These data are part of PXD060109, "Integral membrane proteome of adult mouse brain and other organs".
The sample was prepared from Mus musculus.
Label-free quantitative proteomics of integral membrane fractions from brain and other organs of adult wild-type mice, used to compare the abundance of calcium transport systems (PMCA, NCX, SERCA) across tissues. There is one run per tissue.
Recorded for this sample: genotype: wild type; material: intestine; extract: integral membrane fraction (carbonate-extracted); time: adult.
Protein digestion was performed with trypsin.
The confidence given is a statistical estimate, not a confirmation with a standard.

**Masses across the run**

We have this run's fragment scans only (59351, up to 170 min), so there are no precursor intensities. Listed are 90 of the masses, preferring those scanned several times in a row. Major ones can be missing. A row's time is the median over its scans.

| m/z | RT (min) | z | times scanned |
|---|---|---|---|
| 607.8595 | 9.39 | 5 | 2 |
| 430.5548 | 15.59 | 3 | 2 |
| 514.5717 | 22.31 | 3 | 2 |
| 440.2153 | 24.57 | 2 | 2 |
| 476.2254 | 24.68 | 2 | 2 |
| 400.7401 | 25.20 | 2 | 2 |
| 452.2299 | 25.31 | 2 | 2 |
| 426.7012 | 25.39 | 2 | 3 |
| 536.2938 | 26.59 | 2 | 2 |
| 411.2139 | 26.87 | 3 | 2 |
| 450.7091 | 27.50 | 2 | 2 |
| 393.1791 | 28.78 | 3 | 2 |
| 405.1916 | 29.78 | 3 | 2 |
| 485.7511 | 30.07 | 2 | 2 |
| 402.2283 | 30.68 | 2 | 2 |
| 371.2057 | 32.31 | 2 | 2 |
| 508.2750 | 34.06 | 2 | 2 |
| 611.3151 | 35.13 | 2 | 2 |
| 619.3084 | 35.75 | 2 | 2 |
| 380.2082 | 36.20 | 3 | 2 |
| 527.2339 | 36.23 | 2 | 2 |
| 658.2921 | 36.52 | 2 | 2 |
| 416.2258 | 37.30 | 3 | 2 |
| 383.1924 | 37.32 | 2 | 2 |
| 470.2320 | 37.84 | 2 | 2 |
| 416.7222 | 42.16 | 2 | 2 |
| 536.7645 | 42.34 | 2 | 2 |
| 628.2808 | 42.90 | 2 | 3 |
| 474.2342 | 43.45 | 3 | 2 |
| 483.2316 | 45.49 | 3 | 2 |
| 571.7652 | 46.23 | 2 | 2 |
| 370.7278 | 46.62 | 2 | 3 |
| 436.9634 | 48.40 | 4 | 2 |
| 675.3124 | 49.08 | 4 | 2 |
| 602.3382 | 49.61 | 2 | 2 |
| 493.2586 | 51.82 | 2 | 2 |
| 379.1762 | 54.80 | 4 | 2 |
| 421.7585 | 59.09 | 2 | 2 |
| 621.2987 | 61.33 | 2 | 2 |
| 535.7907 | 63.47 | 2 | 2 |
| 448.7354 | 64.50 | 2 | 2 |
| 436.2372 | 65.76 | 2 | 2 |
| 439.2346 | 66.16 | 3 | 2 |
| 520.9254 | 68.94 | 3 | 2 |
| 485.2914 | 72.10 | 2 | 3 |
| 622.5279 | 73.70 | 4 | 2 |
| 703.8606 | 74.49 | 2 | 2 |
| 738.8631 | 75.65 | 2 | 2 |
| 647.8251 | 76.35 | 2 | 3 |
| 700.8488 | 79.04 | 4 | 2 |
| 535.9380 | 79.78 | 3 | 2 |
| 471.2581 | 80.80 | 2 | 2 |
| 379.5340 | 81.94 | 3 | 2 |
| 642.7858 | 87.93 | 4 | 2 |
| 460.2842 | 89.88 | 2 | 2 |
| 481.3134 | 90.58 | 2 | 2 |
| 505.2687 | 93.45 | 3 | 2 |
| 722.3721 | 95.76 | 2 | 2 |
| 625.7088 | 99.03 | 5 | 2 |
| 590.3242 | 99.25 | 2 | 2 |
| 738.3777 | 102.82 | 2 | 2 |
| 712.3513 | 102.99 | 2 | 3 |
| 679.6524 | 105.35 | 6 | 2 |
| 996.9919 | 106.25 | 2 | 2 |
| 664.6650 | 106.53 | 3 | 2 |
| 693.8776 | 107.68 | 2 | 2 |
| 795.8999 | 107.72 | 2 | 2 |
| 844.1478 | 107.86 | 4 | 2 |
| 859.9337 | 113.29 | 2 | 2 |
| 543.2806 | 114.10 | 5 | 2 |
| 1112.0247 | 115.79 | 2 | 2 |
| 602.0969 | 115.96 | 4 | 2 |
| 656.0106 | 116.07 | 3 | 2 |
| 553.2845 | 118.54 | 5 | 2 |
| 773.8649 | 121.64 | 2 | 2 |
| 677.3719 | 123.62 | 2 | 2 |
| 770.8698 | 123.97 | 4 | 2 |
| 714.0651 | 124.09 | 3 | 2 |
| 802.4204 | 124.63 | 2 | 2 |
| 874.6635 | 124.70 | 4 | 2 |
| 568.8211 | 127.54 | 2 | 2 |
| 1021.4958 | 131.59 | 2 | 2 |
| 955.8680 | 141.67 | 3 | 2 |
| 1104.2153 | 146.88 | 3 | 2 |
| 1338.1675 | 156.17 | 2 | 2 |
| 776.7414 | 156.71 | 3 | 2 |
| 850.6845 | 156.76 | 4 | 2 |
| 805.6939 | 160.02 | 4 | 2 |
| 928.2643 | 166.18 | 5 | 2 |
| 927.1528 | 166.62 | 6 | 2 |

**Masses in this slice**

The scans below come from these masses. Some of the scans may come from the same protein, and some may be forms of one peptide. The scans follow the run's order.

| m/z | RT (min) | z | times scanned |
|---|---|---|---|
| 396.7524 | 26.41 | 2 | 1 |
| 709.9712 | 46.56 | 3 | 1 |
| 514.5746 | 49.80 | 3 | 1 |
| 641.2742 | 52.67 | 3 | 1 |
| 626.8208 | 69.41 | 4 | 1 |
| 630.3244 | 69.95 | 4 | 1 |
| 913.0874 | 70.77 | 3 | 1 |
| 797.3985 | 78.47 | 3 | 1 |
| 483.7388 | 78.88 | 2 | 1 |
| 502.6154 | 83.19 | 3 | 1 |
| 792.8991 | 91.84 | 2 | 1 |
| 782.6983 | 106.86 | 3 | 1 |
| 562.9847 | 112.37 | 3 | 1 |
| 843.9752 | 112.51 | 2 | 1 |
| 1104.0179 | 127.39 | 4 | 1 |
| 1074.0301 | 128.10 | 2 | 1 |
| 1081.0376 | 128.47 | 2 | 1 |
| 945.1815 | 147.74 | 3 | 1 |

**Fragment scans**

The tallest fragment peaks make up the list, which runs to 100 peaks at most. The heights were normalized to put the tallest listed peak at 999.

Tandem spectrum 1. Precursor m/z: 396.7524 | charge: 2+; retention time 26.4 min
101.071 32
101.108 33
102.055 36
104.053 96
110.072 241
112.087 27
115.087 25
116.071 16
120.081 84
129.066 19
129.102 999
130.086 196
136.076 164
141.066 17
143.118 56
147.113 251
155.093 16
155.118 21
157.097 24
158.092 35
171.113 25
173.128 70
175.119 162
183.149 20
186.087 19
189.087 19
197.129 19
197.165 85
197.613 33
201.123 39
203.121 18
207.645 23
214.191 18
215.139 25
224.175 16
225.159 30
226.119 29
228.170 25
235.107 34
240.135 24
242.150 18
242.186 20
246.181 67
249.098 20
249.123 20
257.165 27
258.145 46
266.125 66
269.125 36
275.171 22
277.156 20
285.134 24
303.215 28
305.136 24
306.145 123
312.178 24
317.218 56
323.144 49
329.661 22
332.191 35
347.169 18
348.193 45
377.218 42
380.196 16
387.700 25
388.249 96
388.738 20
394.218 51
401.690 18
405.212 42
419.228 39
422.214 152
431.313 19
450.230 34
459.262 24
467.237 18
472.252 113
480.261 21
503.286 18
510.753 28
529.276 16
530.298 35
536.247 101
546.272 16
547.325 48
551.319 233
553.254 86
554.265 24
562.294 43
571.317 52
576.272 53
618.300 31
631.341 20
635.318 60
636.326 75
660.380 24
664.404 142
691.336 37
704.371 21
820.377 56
Peak assignments: y1 +K = 147.11, y2 +V = 246.18, y3 +A = 317.22, y5 +YA = 551.32, y6 +I = 664.40, b2 +KI = 242.19, b5 +YAA = 547.33, y1-18 = 129.10, y1-17 = 130.09, y2-18 = 228.17, b2-18 = 224.18, b2-17 = 225.16, b4-17 = 459.26, b5-17 = 530.30, a1 = 101.11, a2 = 214.19, int(AAV) = 242.15, int(YAA) = 306.15, int(IYA) = 348.19, int(YAAV) = 405.21, int(IYAA) = 419.23, immonium Y = 136.08
Candidate peptides: {"KIYAAVK": "99%"}
Protein: Transmembrane 9 superfamily member 4 (Tm9sf4, Q8BH24)
Likely co-fragmented peptide: VASLEESKGDR/3 at m/z 397.54, with b2 = 171.11, y1 = 175.12, b3 = 258.15, y3 = 347.17, y5 = 562.29, y6 = 691.34, y7 = 820.38

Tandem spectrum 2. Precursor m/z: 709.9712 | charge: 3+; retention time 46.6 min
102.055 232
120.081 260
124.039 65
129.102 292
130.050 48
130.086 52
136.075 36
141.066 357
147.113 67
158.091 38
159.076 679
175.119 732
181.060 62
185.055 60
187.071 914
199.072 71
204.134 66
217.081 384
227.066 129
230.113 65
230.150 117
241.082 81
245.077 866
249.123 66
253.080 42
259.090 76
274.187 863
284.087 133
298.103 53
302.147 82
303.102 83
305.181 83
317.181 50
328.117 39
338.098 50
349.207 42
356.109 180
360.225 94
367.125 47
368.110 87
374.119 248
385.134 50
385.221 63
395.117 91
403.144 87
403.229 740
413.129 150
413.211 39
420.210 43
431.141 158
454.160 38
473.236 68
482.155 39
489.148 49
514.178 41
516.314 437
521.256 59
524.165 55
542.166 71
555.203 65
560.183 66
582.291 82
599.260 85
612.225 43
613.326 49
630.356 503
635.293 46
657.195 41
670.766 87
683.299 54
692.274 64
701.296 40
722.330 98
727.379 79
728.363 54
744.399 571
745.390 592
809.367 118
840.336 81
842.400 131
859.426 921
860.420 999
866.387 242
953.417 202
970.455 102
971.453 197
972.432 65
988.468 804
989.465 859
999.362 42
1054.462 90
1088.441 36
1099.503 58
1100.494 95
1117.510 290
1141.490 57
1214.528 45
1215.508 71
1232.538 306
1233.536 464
Peak assignments: y1 +K = 147.11, y2 +G = 204.13, y3 +T = 305.18, y4 +D = 420.21, y5 +T = 521.26, y6 +N = 635.29, y7 +S = 722.33, y8 +S = 809.37, y9 +G = 866.39, y10 +S = 953.42, y11 +T = 1054.46, y12 +S = 1141.49, b2 +TK = 230.15, b3 +S = 317.18, b5 +C(triox)S = 555.20, b6 +G = 612.23, b8 +VE = 840.34, y1-18 = 129.10, y1-17 = 130.09, b6-17^2 = 298.10, immonium E = 102.06, immonium F = 120.08
Candidate peptides: {"TKSC(triox)SGVEFSTSGSSNTDTGK": "40%"}
Protein: Non-selective voltage-gated ion channel VDAC2 (Vdac2, Q60930), if the peptide is right

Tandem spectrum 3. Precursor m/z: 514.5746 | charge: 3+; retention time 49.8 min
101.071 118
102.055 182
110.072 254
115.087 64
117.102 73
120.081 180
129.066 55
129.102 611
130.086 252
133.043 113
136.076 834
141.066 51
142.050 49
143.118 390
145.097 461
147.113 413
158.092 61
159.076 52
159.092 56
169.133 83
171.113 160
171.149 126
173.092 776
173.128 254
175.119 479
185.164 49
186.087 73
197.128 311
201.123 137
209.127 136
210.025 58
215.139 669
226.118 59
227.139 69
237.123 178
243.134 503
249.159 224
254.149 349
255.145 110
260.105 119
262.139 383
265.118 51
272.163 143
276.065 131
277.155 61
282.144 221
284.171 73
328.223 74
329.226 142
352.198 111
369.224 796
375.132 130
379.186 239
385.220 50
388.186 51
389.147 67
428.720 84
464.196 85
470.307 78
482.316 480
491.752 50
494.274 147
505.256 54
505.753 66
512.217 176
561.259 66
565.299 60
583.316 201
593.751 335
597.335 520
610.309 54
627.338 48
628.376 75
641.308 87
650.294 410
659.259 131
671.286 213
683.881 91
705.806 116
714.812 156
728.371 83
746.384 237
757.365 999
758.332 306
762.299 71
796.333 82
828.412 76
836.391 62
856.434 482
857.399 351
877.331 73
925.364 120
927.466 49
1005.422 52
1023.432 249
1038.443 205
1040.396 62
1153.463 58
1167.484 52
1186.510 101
Peak assignments: y1 +K = 147.11, y2 +D = 262.14, y4 +SD = 464.20, y9 = 1023.43, y9^2 = 512.22, y10^2 +Y = 593.75, y11^2 +L = 650.29, y12^2 +E = 714.81, b2 +LE = 243.13, y1-18 = 129.10, y1-17 = 130.09, y9-18 = 1005.42, y12-18^2 = 705.81, a2 = 215.14, a3 = 328.22, immonium E = 102.06, immonium Y = 136.08
Candidate peptides: {"LELYSSNRDSDDK": "99%"}
Protein: Transmembrane 9 superfamily member 4 (Tm9sf4, Q8BH24)

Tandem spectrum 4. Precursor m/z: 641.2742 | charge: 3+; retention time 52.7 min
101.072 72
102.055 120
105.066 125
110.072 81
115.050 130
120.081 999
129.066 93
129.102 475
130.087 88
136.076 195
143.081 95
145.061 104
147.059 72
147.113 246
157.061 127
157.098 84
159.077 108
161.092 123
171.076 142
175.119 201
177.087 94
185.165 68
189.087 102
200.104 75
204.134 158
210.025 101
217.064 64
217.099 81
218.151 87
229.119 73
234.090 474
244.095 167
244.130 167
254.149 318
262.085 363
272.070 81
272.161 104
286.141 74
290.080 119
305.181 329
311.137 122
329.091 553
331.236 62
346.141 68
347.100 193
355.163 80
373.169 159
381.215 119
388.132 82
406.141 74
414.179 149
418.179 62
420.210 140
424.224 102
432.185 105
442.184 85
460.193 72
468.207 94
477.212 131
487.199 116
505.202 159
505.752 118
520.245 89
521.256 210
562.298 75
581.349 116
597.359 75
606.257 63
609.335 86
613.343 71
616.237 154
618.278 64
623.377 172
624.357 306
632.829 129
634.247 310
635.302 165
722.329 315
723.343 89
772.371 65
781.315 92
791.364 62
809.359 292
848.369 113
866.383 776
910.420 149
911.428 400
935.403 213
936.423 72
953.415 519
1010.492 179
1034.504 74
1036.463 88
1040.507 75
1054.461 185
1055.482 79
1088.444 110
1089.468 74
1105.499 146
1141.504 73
Peak assignments: y1 +K = 147.11, y2 +G = 204.13, y3 +T = 305.18, y4 +D = 420.21, y5 +T = 521.26, y6 +N = 635.30, y7 +S = 722.33, y8 +S = 809.36, y9 +G = 866.38, y10 +S = 953.42, y10^2 = 477.21, y11 +T = 1054.46, y12 +S = 1141.50, b2 +SC(pam) = 262.09, b4 +SG = 406.14, b5 +V = 505.20, b6 +E = 634.25, b7 +F = 781.32, y1-18 = 129.10, y1-17 = 130.09, y6-17 = 618.28, y9-18 = 848.37, y10-18 = 935.40, y10-18^2 = 468.21, y11-18 = 1036.46, b4-18 = 388.13, b5-18 = 487.20, b6-18 = 616.24, a2 = 234.09, a6 = 606.26, int(SG) = 145.06, int(GV) = 157.10, int(TG) = 159.08, int(ST-28) = 161.09, int(ST-18) = 171.08, int(ST) = 189.09, int(VE) = 229.12, int(SGV) = 244.13, int(GVE) = 286.14, int(SGVE) = 373.17, immonium E = 102.06, immonium F = 120.08
Candidate peptides: {"SC(pam)SGVEFSTSGSSNTDTGK": "70%"}
Protein: Non-selective voltage-gated ion channel VDAC2 (Vdac2, Q60930), if the peptide is right

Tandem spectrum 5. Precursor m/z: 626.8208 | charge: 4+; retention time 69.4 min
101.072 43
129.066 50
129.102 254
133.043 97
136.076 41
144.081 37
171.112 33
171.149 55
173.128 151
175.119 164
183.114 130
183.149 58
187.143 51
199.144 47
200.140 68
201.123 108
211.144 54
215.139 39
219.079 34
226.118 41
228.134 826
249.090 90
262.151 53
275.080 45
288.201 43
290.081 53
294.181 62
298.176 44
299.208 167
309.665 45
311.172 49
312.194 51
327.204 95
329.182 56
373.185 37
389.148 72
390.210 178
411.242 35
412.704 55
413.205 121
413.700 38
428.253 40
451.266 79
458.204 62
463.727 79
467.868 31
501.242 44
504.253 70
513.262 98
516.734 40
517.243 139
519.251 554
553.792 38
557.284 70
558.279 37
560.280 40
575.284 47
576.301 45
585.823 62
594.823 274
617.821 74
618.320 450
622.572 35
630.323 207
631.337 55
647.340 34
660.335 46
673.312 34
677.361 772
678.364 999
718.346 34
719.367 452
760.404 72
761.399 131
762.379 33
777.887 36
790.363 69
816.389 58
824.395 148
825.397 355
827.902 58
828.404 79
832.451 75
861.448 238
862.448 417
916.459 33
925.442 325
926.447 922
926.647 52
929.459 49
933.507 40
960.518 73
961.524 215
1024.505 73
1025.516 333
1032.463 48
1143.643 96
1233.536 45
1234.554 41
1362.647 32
Peak assignments: y1 +R = 175.12, y2 +S = 262.15, y3 +Q = 390.21, y4 +E = 519.25, y5 +V = 618.32, y5^2 = 309.67, y6 +T = 719.37, y7 +L = 832.45, y8 +T = 933.51, y10 +PI = 1143.64, b4 = 517.24, b5 +L = 630.32, b6 +C(cam) = 790.36, b8 +NQ = 1032.46, b8^2 = 516.73, b10 +SN = 1233.54, b14^3 = 558.28, y3-17 = 373.19, y4-18 = 501.24, y8-17 = 916.46, y16-17^2 = 929.46, b13-17^2 = 777.89, b14-18^2 = 827.90, b14-17^2 = 828.40, prec-17^4 = 622.57, int(PIT-18) = 294.18, int(PIT) = 312.19, int(C(cam)EV) = 389.15, immonium Q = 101.07, immonium C(cam) = 133.04
Candidate peptides: {"KC(cam)EVLC(cam)NQSNKPITLTVEQSR": "99%"}
Protein: Transmembrane 9 superfamily member 4 (Tm9sf4, Q8BH24)
Likely co-fragmented peptide: AGVVTM(ox)PEYLR/2 at m/z 626.32, with b2 = 129.07, b3 = 228.13, y2 = 288.20, b4 = 327.20, b5 = 428.25, y3 = 451.27, b6 = 575.28, y5 = 677.36, y6 = 824.40, y7 = 925.44

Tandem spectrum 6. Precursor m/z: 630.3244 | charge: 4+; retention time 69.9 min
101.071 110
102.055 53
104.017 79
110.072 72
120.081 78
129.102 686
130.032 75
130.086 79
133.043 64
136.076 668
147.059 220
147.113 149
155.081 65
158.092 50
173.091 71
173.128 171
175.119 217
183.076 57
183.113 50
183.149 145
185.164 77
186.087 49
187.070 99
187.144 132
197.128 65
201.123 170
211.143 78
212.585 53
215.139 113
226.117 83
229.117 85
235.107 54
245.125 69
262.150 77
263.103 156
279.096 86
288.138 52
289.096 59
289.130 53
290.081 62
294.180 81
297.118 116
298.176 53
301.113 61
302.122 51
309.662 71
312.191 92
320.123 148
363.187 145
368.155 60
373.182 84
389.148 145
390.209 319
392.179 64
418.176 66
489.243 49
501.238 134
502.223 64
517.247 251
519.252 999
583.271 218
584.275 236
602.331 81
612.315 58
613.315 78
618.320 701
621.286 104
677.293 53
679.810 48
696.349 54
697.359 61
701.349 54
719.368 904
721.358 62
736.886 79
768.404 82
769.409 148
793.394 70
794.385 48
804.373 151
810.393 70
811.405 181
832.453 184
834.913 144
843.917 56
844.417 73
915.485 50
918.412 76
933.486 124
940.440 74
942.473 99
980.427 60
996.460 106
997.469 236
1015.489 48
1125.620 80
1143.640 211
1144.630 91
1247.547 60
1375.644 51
Relative to scan 5, the neutral mass is about 14.01 Da heavier. Shared peaks include that scan's y3, y4, y5, y5^2, y6, y7, y8 and y10. Moved by the same mass: that scan's b6 to 804.37, b10 to 1247.55.
Peak assignments: y1 +R = 175.12, y2 +S = 262.15, y3 +Q = 390.21, y4 +E = 519.25, y5 +V = 618.32, y5^2 = 309.66, y6 +T = 719.37, y7 +L = 832.45, y8 +T = 933.49, y10 +PI = 1143.64, b2 +KC(cam) = 289.13, b3 +E = 418.18, b4 +V = 517.25, b6 +LC(pam) = 804.37, b7 +N = 918.41, b10 +QSN = 1247.55, b11 +K = 1375.64, b13^2 +PI = 793.39, b14^2 +T = 843.92, y1-17 = 158.09, y2-17 = 245.13, y3-17 = 373.18, y4-18 = 501.24, y4-17 = 502.22, y6-18 = 701.35, y8-18 = 915.49, y10-18 = 1125.62, b5-18 = 612.32, b11-17^2 = 679.81, b14-18^2 = 834.91, b16-17^2 = 942.47, int(TV-28) = 173.13, int(TV-18) = 183.11, int(PI-28) = 183.15, int(IT-28) = 187.14, int(IT-18) = 197.13, int(TV) = 201.12, int(PI) = 211.14, int(IT) = 215.14, int(EV) = 229.12, int(LC(pam)) = 288.14, int(C(pam)N) = 289.10, int(C(cam)E) = 290.08, int(PIT-18) = 294.18, int(PIT) = 312.19, int(C(cam)EV) = 389.15, immonium Q = 101.07, immonium E = 102.06, immonium C(cam) = 133.04, b14^2 M+1 = 844.42
Candidate peptides: {"KC(cam)EVLC(pam)NQSNKPITLTVEQSR": "75%"}
Protein: Transmembrane 9 superfamily member 4 (Tm9sf4, Q8BH24), if the peptide is right

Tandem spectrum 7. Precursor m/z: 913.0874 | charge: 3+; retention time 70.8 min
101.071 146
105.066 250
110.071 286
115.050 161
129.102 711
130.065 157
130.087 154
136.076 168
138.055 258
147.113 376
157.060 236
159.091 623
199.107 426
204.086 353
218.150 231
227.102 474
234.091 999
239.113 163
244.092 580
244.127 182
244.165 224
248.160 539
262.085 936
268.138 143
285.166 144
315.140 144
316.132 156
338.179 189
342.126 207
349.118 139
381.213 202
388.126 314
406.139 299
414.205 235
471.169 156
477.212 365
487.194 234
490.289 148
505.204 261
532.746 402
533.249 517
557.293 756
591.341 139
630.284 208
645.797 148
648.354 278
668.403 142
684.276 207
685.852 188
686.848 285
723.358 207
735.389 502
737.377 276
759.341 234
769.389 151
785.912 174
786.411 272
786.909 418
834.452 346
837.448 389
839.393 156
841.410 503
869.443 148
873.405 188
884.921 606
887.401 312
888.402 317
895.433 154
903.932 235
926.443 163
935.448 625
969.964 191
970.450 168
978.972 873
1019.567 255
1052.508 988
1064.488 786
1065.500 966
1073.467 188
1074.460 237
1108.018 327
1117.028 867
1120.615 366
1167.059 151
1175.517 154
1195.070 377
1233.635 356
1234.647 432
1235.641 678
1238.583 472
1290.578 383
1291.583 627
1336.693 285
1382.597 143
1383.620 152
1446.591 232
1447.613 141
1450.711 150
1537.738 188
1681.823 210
Peak assignments: y1 +K = 147.11, y2 +T = 248.16, y4 +LE = 490.29, y5 +T = 591.34, y6 +G = 648.35, y7 +S = 735.39, y8 +V = 834.45, y10 +GK = 1019.57, y11 +T = 1120.62, y12 +D = 1235.64, y13 +T = 1336.69, y14 +N = 1450.71, y15^2 +S = 769.39, y17 +GS = 1681.82, y17^2 = 841.41, y18^2 +S = 884.92, y19^2 +T = 935.45, y20^2 +S = 978.97, y21^2 +F = 1052.51, y22^2 +E = 1117.03, y24^2 +GV = 1195.07, y25^2 +S = 1238.58, b2 +SC(pam) = 262.09, b3 +S = 349.12, b4 +G = 406.14, b5 +V = 505.20, y1-18 = 129.10, y1-17 = 130.09, y19-18^2 = 926.44, y20-18^2 = 969.96, y20-17^2 = 970.45, y22-18^2 = 1108.02, b4-18 = 388.13, b5-18 = 487.19, a2 = 234.09, a5 = 477.21, int(SGV) = 244.13
Candidate peptides: {"SC(pam)SGVEFSTSGSSNTDTGKVSGTLETK": "75%"}
Protein: Non-selective voltage-gated ion channel VDAC2 (Vdac2, Q60930), if the peptide is right

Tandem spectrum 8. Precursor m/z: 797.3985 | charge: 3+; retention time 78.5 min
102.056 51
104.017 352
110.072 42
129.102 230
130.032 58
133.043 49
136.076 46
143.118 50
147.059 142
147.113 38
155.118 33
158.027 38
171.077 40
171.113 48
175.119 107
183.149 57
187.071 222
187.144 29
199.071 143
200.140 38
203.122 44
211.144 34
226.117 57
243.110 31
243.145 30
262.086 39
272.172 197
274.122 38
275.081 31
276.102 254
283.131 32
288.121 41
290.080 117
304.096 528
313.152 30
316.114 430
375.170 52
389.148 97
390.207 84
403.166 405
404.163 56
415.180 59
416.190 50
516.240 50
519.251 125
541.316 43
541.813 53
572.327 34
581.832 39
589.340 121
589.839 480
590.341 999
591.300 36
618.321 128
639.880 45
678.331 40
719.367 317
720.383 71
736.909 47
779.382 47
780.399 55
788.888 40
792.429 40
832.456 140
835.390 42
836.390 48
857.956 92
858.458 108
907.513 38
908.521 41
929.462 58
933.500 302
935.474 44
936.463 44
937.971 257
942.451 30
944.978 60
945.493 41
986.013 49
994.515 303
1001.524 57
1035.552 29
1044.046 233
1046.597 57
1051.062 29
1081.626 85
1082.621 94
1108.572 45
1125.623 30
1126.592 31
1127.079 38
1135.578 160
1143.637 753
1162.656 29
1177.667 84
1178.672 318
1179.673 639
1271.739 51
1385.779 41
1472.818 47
Against scan 5, this peptide measures about 114.08 Da lighter. Recurring here: that scan's y1, y3, y4, y5, y6, y7, y8 and y10. Shifted by that mass: scan 5's b4 to 403.17 (b3 here).
Peak assignments: y1 +R = 175.12, y3 +QS = 390.21, y4 +E = 519.25, y5 +V = 618.32, y6 +T = 719.37, y7 +L = 832.46, y8 +T = 933.50, y9 +I = 1046.60, y10 +P = 1143.64, y10^2 = 572.33, y11 +K = 1271.74, y12 +N = 1385.78, y13 +S = 1472.82, y13^2 = 736.91, y15^2 +NQ = 857.96, y16^2 +C(cam) = 937.97, y17^2 +L = 994.52, y18^2 +V = 1044.05, y19^2 +E = 1108.57, b2 +C(pam)E = 304.10, b3 +V = 403.17, b16^2 = 936.46, y10-18 = 1125.62, y14-17^2 = 792.43, y16-17^2 = 929.46, y17-17^2 = 986.01, a1 = 147.06, a2 = 276.10, a3 = 375.17, int(PI-28) = 183.15, int(PI) = 211.14, int(NQ) = 243.11, int(NK) = 243.15, int(LC(cam)) = 274.12, int(C(cam)N) = 275.08, immonium E = 102.06, immonium C(cam) = 133.04, y15^2 M+1 = 858.46
Candidate peptides: {"C(pam)EVLC(cam)NQSNKPITLTVEQSR": "90%"}
Protein: Transmembrane 9 superfamily member 4 (Tm9sf4, Q8BH24)

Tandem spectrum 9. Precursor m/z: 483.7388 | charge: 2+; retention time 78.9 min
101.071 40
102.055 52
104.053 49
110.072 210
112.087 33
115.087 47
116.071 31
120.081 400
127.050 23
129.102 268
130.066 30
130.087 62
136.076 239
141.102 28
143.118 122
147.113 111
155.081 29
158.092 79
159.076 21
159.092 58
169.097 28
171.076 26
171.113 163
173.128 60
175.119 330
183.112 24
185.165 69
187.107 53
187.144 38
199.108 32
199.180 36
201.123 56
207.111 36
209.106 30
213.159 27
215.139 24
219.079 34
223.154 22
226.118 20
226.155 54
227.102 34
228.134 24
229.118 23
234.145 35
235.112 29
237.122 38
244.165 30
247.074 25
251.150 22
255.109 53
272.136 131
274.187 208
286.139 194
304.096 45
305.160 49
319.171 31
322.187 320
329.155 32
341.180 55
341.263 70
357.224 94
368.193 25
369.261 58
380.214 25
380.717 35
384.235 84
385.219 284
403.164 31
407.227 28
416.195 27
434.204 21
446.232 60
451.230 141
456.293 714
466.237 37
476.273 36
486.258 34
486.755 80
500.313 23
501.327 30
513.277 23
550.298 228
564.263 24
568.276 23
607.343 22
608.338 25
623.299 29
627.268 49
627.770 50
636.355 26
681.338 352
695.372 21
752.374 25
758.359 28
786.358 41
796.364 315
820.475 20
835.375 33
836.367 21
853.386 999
Peak assignments: y1 +R = 175.12, y2 +F = 322.19, y3 +E = 451.23, y4 +V = 550.30, y5 +M = 681.34, y6 +D = 796.36, y7 +G = 853.39, b2 +IG = 171.11, b3 +D = 286.14, y1-17 = 158.09, y2-17 = 305.16, y3-17 = 434.20, y7-18 = 835.38, y7-17 = 836.37, a2 = 143.12, int(VE-28) = 201.12, int(DM-28) = 219.08, int(VE) = 229.12, int(DM) = 247.07, int(GDM) = 304.10, int(GDMV) = 403.16, immonium E = 102.06, immonium M = 104.05, immonium R-17 = 112.09, immonium F = 120.08
Candidate peptides: {"IGDMVEFR": "99%"}
Protein: NADH-cytochrome b5 reductase 1 (Cyb5r1, Q9DB73)

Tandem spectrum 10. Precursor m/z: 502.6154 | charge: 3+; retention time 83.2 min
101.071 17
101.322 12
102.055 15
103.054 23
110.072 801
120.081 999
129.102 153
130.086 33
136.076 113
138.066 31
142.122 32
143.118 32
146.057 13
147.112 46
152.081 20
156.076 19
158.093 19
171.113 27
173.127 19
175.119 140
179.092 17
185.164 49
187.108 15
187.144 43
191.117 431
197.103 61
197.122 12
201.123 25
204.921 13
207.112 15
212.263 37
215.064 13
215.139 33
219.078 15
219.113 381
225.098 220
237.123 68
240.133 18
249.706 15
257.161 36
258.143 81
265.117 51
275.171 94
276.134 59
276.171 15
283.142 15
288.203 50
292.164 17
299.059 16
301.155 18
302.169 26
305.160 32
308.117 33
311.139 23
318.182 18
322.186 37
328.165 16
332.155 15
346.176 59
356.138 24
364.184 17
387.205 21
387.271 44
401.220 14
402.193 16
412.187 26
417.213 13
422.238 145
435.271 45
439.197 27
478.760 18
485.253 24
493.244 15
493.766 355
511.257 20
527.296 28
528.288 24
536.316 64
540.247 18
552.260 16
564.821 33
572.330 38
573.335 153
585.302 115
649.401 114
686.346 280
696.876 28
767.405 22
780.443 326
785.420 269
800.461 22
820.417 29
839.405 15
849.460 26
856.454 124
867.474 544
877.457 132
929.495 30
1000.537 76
Peak assignments: y1 +R = 175.12, y2 +L = 288.20, y3 +V = 387.27, y5 +GE = 573.34, y7 +NL = 800.46, y8 +E = 929.50, y9 +A = 1000.54, y10^2 +K = 564.82, y12^2 +TY = 696.88, b2 +IT = 215.14, b7 = 820.42, y1-17 = 158.09, a2 = 187.14, immonium E = 102.06, immonium Y = 136.08
Candidate peptides: {"ITYKAENLGEVLR": "90%"}
Protein: Transmembrane 9 superfamily member 4 (Tm9sf4, Q8BH24)
Likely co-fragmented peptide: HSMLTIFR/2 at m/z 502.77, with b2 = 225.10, y2 = 322.19, b3 = 356.14, y3 = 435.27, y4 = 536.32, y5 = 649.40, y6 = 780.44, y7 = 867.47

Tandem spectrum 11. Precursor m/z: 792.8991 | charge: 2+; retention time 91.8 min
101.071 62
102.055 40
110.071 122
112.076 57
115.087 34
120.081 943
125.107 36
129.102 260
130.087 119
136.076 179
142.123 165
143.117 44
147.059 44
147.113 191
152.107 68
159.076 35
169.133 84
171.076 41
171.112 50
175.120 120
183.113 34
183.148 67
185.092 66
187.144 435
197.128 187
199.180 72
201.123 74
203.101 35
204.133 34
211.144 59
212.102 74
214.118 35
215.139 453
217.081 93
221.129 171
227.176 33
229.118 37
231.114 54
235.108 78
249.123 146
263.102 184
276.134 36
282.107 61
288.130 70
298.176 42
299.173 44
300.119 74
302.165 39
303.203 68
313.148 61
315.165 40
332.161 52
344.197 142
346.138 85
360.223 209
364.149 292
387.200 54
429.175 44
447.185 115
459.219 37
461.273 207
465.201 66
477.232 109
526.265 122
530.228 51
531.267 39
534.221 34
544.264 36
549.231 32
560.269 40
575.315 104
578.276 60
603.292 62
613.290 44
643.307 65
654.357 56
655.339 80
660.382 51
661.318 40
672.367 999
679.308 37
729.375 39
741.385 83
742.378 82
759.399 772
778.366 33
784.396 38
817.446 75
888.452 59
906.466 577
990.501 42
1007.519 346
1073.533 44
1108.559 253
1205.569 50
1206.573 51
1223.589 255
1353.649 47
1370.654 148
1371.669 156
Peak assignments: y1 +K = 147.11, y2 +K(fo) = 303.20, y3 +G = 360.22, y4 +T = 461.27, y5 +N = 575.32, y6 +P = 672.37, y7 +S = 759.40, y8 +F = 906.47, y9 +T = 1007.52, y10 +T = 1108.56, y11 +D = 1223.59, y12 +F = 1370.65, b2 +LT = 215.14, b4 +FD = 477.23, b5 +T = 578.28, y1-18 = 129.10, y1-17 = 130.09, y6-18 = 654.36, y6-17 = 655.34, y7-18 = 741.39, y7-17 = 742.38, y8-18 = 888.45, y9-17 = 990.50, y11-18 = 1205.57, y11-17 = 1206.57, y11-18^2 = 603.29, b2-18 = 197.13, b3-18 = 344.20, b4-18 = 459.22, b5-18 = 560.27, b6-18 = 661.32, a2 = 187.14, int(TG) = 159.08, int(SP) = 185.09, int(TT) = 203.10, int(PN) = 212.10, int(GK(fo)) = 214.12, int(DT) = 217.08, int(TF-28) = 221.13, int(TF-18) = 231.11, int(FS) = 235.11, int(TF) = 249.12, int(FD) = 263.10, int(PNT) = 313.15, int(TGK(fo)) = 315.17, int(FSP) = 332.16, int(TFD-18) = 346.14, int(TFD) = 364.15, int(TFDT) = 465.20, int(PNTGK(fo)) = 526.27, immonium F = 120.08, y12 M+1 = 1371.67
Candidate peptides: {"LTFDTTFSPNTGK(fo)K": "90%"}
Protein: Non-selective voltage-gated ion channel VDAC2 (Vdac2, Q60930)

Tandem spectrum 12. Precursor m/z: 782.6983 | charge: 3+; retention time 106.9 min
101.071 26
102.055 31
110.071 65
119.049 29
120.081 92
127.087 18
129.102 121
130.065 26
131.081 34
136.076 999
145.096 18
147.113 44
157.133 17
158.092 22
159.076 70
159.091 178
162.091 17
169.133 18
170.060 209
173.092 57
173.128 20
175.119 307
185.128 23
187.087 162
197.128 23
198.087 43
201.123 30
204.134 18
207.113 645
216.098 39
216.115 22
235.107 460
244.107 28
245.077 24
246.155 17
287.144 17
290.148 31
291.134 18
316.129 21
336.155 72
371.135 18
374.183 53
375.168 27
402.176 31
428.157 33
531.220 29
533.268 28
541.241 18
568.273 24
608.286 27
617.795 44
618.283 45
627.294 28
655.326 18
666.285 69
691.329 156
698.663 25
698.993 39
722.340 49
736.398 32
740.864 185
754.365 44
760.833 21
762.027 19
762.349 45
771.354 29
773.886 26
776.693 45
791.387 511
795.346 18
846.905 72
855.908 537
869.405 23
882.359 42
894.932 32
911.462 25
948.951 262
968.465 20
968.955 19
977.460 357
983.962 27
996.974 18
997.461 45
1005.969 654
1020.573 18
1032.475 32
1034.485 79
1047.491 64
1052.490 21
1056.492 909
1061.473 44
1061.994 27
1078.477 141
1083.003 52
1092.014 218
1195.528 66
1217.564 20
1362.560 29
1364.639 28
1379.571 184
Peak assignments: no assignments
Candidate peptides: unknown

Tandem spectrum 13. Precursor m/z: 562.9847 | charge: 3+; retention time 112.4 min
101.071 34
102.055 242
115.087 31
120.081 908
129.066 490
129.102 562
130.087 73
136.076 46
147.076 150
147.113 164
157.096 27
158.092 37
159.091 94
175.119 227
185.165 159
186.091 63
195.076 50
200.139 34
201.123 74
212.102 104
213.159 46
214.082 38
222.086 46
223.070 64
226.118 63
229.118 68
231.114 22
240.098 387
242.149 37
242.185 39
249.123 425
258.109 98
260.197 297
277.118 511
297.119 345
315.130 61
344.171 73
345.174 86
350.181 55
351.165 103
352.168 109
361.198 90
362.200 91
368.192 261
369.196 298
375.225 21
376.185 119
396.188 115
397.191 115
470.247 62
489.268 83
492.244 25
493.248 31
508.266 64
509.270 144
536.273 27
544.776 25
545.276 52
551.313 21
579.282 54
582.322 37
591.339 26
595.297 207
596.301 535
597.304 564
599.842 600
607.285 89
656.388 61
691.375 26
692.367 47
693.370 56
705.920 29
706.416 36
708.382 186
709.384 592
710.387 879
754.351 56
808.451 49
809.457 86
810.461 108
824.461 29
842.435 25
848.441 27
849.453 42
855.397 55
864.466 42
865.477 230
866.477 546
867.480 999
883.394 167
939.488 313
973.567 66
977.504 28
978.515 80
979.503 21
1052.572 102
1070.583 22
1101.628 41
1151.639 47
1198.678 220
Peak assignments: y1 +K = 147.11, y2 +L = 260.20, y3 +D = 375.23, y8 = 973.57, y9 +Q = 1101.63, y9^2 = 551.31, y10 +P = 1198.68, y10^2 = 599.84, y11^2 +I = 656.39, y12^2 +V = 705.92, b2 +FE = 277.12, b3 +V = 376.19, b4 +I = 489.27, y1-18 = 129.10, y1-17 = 130.09, y2-18 = 242.19, a2 = 249.12, immonium Q = 101.07, immonium E = 102.06, immonium F = 120.08, y12^2 M+1 = 706.42
Candidate peptides: {"FEVIPQSIRLEDLK": "99%"}
Protein: Transmembrane 9 superfamily member 4 (Tm9sf4, Q8BH24)

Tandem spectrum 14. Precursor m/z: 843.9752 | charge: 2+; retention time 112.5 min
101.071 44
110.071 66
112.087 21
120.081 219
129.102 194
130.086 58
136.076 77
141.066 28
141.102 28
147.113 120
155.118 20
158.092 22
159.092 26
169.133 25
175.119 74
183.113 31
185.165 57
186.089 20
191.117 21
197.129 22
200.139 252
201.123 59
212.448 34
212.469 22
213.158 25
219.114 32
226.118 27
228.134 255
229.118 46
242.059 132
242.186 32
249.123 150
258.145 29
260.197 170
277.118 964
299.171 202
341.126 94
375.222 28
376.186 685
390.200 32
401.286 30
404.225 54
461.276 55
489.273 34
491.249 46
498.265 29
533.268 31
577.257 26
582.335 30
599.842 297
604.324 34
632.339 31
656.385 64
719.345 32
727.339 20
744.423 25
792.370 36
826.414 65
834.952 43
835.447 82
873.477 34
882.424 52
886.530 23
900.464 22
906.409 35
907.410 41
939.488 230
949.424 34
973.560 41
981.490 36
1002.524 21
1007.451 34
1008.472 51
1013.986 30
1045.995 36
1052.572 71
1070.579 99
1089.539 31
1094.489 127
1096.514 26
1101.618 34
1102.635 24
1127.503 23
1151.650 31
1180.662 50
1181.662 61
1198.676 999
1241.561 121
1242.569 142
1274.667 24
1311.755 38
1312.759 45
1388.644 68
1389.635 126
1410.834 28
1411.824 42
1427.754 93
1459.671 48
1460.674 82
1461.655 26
Same neutral mass as scan 13, in a different charge state and at about the same time. Recurring here: scan 13's y1, y2, y3, y8, y9, y10, y10^2 and y11^2.
Peak assignments: y1 +K = 147.11, y2 +L = 260.20, y3 +D = 375.22, y7 = 886.53, y8 +S = 973.56, y9 +Q = 1101.62, y10 +P = 1198.68, y10^2 = 599.84, y11 +I = 1311.76, y11^2 = 656.39, y12 +V = 1410.83, b2 +FE = 277.12, b3 +V = 376.19, b4 +I = 489.27, b9 = 1070.58, b12 +LED = 1427.75, y1-18 = 129.10, y1-17 = 130.09, y2-18 = 242.19, y10-18 = 1180.66, y10-17 = 1181.66, b9-18 = 1052.57, a2 = 249.12, a4 = 461.28, prec-17^2 = 835.45, int(SI-18) = 183.11, int(VI-28) = 185.17, int(SI) = 201.12, int(VI) = 213.16, int(PQ) = 226.12, int(EV) = 229.12, int(PQSIR) = 582.34, immonium Q = 101.07, immonium R-17 = 112.09, immonium F = 120.08, y11 M+1 = 1312.76
Candidate peptides: {"FEVIPQSIRLEDLK": "99%"}
Protein: Transmembrane 9 superfamily member 4 (Tm9sf4, Q8BH24)

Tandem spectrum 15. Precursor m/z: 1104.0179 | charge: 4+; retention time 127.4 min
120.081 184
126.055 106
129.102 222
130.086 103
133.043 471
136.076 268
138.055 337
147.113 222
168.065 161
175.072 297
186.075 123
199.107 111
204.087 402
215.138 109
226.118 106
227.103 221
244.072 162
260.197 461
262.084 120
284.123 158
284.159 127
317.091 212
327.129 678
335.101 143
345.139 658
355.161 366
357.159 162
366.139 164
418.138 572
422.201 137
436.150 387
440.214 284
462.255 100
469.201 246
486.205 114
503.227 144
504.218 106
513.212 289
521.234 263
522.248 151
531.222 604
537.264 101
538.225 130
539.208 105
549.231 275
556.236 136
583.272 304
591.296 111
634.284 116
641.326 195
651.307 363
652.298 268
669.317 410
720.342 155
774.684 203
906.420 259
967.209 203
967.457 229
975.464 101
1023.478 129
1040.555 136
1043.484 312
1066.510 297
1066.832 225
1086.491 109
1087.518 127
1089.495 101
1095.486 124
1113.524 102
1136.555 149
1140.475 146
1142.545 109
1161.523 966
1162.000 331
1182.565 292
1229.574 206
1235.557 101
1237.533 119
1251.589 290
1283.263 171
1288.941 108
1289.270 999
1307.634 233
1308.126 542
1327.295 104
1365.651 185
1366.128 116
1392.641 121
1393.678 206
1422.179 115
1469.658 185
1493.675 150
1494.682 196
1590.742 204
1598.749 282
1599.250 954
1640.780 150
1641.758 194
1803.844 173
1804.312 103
Peak assignments: y1 +K = 147.11, y2 +I = 260.20, y4 +SD = 462.26, y5 +E = 591.30, y6 +E = 720.34, y7 +W = 906.42, y8 +H = 1043.48, y8^2 = 522.25, y9 +V = 1142.55, y10 +S = 1229.57, y11 +Y = 1392.64, y12 +T = 1493.68, y13 +F = 1640.78, y14 +Y = 1803.84, y21^2 = 1307.63, y26^2 = 1598.75, y33^3 = 1288.94, b2 +SS = 175.07, b3 +C(cam) = 335.10, b4 +T = 436.15, b5 +L = 549.23, y1-18 = 129.10, y1-17 = 130.09, b3-18 = 317.09, b4-18 = 418.14, b5-18 = 531.22, a5 = 521.23, int(PEG) = 284.12, int(PQE) = 355.16, int(PEGAN) = 469.20, int(PEGANS) = 556.24, int(PQEID) = 583.27, immonium F = 120.08, immonium C(cam) = 133.04, immonium Y = 136.08, y21^2 M+1 = 1308.13, y12 M+1 = 1494.68, y26^2 M+1 = 1599.25
Candidate peptides: {"SSC(cam)TLPEGANSLPQEIDPTKENQLYFTYSVHWEESDIK": "99%"}
Protein: Transmembrane 9 superfamily member 4 (Tm9sf4, Q8BH24)

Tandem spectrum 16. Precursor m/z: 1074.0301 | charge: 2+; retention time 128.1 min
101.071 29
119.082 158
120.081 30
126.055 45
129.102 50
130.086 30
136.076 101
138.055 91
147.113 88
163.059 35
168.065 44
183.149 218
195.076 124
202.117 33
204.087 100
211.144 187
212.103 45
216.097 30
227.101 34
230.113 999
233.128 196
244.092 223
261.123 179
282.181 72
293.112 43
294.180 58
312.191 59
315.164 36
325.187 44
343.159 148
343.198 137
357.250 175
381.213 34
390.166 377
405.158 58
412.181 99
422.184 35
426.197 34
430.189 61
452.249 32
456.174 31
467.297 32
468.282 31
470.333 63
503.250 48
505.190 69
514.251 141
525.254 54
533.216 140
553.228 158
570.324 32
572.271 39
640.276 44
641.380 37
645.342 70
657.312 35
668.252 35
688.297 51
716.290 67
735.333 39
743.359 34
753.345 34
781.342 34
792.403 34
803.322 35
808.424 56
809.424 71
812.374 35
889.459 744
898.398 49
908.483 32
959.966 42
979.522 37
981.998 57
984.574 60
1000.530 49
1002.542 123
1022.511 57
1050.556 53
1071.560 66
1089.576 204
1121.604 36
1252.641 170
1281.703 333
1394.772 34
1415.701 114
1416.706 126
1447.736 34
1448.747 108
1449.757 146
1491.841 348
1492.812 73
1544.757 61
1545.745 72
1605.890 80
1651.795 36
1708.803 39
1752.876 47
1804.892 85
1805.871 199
Peak assignments: y1 +K = 147.11, y3 +PI = 357.25, y5 +C(cam)Q = 645.34, y6 +F = 792.40, y7 +P = 889.46, y8 +L = 1002.54, y9 +S = 1089.58, y10 +Y = 1252.64, y11 +Y = 1415.70, y12 +E = 1544.76, b2 +TQ = 230.11, b3 +L = 343.20, y1-18 = 129.10, y1-17 = 130.09, y4-18 = 467.30, y4-17 = 468.28, y9-18 = 1071.56, b2-18 = 212.10, b3-18 = 325.19, a2 = 202.12, int(PYE) = 390.17, int(PFC(cam)) = 405.16, int(YEY) = 456.17, int(LPYE) = 503.25, int(PFC(cam)Q) = 533.22, int(PYEY) = 553.23, int(PYEYY) = 716.29, int(PFC(cam)QPI) = 743.36, int(PYEYYS) = 803.32, immonium Q = 101.07, immonium F = 120.08, immonium Y = 136.08, y11 M+1 = 1416.71
Candidate peptides: {"TQLPYEYYSLPFC(cam)QPIK": "99%"}
Protein: Transmembrane 9 superfamily member 4 (Tm9sf4, Q8BH24)
Likely co-fragmented peptide: NEVSLNPLPLATEEGNPLLK/2 at m/z 1074.58, with b2 = 244.09, b3 = 343.16, y4 = 470.33, y9 = 1000.53, y12 = 1281.70, y14 = 1491.84, y15 = 1605.89

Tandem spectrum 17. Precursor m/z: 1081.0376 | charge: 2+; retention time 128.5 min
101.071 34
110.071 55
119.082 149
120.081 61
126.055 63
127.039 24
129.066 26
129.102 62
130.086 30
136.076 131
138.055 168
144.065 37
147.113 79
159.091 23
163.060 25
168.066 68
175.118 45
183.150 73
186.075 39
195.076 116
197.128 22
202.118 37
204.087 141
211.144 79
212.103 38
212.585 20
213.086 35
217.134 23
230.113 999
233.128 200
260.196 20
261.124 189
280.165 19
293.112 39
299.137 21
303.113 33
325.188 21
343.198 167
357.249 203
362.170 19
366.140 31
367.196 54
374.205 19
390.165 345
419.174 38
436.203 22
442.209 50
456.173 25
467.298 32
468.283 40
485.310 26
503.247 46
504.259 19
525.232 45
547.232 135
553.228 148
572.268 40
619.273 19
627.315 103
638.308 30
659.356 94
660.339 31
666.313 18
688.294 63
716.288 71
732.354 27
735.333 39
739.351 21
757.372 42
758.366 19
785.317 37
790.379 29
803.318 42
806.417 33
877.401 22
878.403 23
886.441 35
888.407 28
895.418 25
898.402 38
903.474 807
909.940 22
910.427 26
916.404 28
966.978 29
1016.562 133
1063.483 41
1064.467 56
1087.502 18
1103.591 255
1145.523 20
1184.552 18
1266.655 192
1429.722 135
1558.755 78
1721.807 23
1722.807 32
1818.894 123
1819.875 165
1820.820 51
Relative to scan 16, this peptide measures about 14.02 Da heavier. Recurring here: scan 16's b2, b3, y1 and y3. Shifted by that mass: scan 16's y5 to 659.36, y6 to 806.42, y7 to 903.47, y8 to 1016.56, y9 to 1103.59.
Peak assignments: y1 +K = 147.11, y2 +I = 260.20, y3 +P = 357.25, y4 +Q = 485.31, y5 +C(pam) = 659.36, y6 +F = 806.42, y7 +P = 903.47, y8 +L = 1016.56, y9 +S = 1103.59, y10 +Y = 1266.66, y11 +Y = 1429.72, y12 +E = 1558.76, y13 +Y = 1721.81, y14 +P = 1818.89, y14^2 = 909.94, b2 +TQ = 230.11, b3 +L = 343.20, b6 +PYE = 732.35, b7 +Y = 895.42, b9 +YS = 1145.52, y1-18 = 129.10, y1-17 = 130.09, y4-18 = 467.30, y4-17 = 468.28, y7-17 = 886.44, b2-18 = 212.10, b2-17 = 213.09, b3-18 = 325.19, b7-18 = 877.40, b7-17 = 878.40, a2 = 202.12, int(LP-28) = 183.15, int(LP) = 211.14, int(PY-28) = 233.13, int(PY) = 261.12, int(YE) = 293.11, int(C(pam)Q) = 303.11, int(LPY) = 374.21, int(PYE) = 390.17, int(PFC(pam)) = 419.17, int(YEY) = 456.17, int(LPYE) = 503.25, int(PFC(pam)Q) = 547.23, int(PYEY) = 553.23, int(PYEYY) = 716.29, int(PFC(pam)QPI) = 757.37, immonium Q = 101.07, immonium F = 120.08, immonium Y = 136.08, y13 M+1 = 1722.81
Candidate peptides: {"TQLPYEYYSLPFC(pam)QPIK": "90%"}
Protein: Transmembrane 9 superfamily member 4 (Tm9sf4, Q8BH24)

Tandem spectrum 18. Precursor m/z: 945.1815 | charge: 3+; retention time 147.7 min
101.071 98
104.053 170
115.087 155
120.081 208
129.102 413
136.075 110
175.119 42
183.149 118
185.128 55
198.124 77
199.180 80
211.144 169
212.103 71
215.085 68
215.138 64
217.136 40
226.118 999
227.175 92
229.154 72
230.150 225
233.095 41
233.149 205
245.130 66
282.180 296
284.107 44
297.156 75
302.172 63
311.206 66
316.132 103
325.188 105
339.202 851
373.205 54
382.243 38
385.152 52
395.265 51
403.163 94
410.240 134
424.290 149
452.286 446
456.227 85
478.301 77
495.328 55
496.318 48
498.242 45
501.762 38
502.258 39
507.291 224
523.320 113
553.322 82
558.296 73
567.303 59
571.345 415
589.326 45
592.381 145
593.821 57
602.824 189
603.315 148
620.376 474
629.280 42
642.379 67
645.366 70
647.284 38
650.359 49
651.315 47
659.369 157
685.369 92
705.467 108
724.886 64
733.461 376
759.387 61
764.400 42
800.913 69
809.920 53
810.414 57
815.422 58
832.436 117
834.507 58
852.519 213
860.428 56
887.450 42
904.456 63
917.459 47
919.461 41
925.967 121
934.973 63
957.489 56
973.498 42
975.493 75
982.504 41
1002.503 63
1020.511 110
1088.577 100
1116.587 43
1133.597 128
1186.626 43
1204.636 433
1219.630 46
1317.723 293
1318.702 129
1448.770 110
Peak assignments: y2 +IT = 233.15, y5 +PQL = 571.35, y6 +A = 642.38, y8 +PL = 852.52, b2 +TK = 230.15, b6 = 685.37, b7 +F = 832.44, b8 +S = 919.46, b9 +T = 1020.51, b10 +L = 1133.60, b10^2 = 567.30, b11 +A = 1204.64, b11^2 = 602.82, b12 +I = 1317.72, b12^2 = 659.37, b13 +M = 1448.77, b13^2 = 724.89, b17^2 = 934.97, y2-18 = 215.14, y8-18 = 834.51, b9-18 = 1002.50, b9-18^2 = 501.76, b10-17 = 1116.59, b10-18^2 = 558.30, b11-18 = 1186.63, b11-18^2 = 593.82, b12-18^2 = 650.36, b14-18^2 = 759.39, b15-18^2 = 809.92, b15-17^2 = 810.41, b17-18^2 = 925.97, b18-18^2 = 982.50, int(PLA) = 282.18, int(APQ) = 297.16, int(STL) = 302.17, int(PNL) = 325.19, int(PQL) = 339.20, int(STLA) = 373.21, int(LPLA) = 395.27, int(LAPQ) = 410.24, int(PQLI) = 452.29, int(PNLM) = 456.23, int(PLAPQ) = 507.29, int(PLAPQL) = 620.38, immonium Q = 101.07, immonium M = 104.05, immonium F = 120.08
Candidate peptides: {"TKPNLMFSTLAIMSTMTLPLAPQLIT": "99%"}
Protein: NADH-ubiquinone oxidoreductase chain 2 (mt-Nd2, P03893)

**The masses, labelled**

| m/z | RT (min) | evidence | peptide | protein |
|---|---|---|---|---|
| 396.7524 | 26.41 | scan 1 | KIYAAVK | Tm9sf4 |
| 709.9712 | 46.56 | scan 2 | TKSC(triox)SGVEFSTSGSSNTDTGK (only a guess) | Vdac2, if the peptide is right |
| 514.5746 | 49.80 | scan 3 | LELYSSNRDSDDK | Tm9sf4 |
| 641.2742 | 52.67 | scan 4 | SC(pam)SGVEFSTSGSSNTDTGK (uncertain) | Vdac2, if the peptide is right |
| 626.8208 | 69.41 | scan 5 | KC(cam)EVLC(cam)NQSNKPITLTVEQSR | Tm9sf4 |
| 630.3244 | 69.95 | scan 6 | KC(cam)EVLC(pam)NQSNKPITLTVEQSR (uncertain) | Tm9sf4, if the peptide is right |
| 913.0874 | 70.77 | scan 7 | SC(pam)SGVEFSTSGSSNTDTGKVSGTLETK (uncertain) | Vdac2, if the peptide is right |
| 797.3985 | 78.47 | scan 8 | C(pam)EVLC(cam)NQSNKPITLTVEQSR | Tm9sf4 |
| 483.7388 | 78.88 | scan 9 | IGDMVEFR | Cyb5r1 |
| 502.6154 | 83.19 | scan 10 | ITYKAENLGEVLR | Tm9sf4 |
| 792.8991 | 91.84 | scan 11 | LTFDTTFSPNTGK(fo)K | Vdac2 |
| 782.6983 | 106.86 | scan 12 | unlabelled | - |
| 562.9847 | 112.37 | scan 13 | FEVIPQSIRLEDLK | Tm9sf4 |
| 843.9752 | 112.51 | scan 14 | FEVIPQSIRLEDLK | Tm9sf4 |
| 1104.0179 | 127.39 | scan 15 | SSC(cam)TLPEGANSLPQEIDPTKENQLYFTYSVHWEESDIK | Tm9sf4 |
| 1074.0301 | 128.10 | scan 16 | TQLPYEYYSLPFC(cam)QPIK | Tm9sf4 |
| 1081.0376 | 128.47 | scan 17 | TQLPYEYYSLPFC(pam)QPIK | Tm9sf4 |
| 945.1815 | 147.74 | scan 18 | TKPNLMFSTLAIMSTMTLPLAPQLIT | mt-Nd2 |

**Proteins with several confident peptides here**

- Scans 1, 3, 5, 8, 10, 13, 14, 15, 16 and 17: 8 peptides of Transmembrane 9 superfamily member 4 (Tm9sf4, Q8BH24). These scans cover residues 52-81, 99-119, 144-156, 208-221, 226-263 and 635-641 of its 643 residues. Scan 6 may belong here too.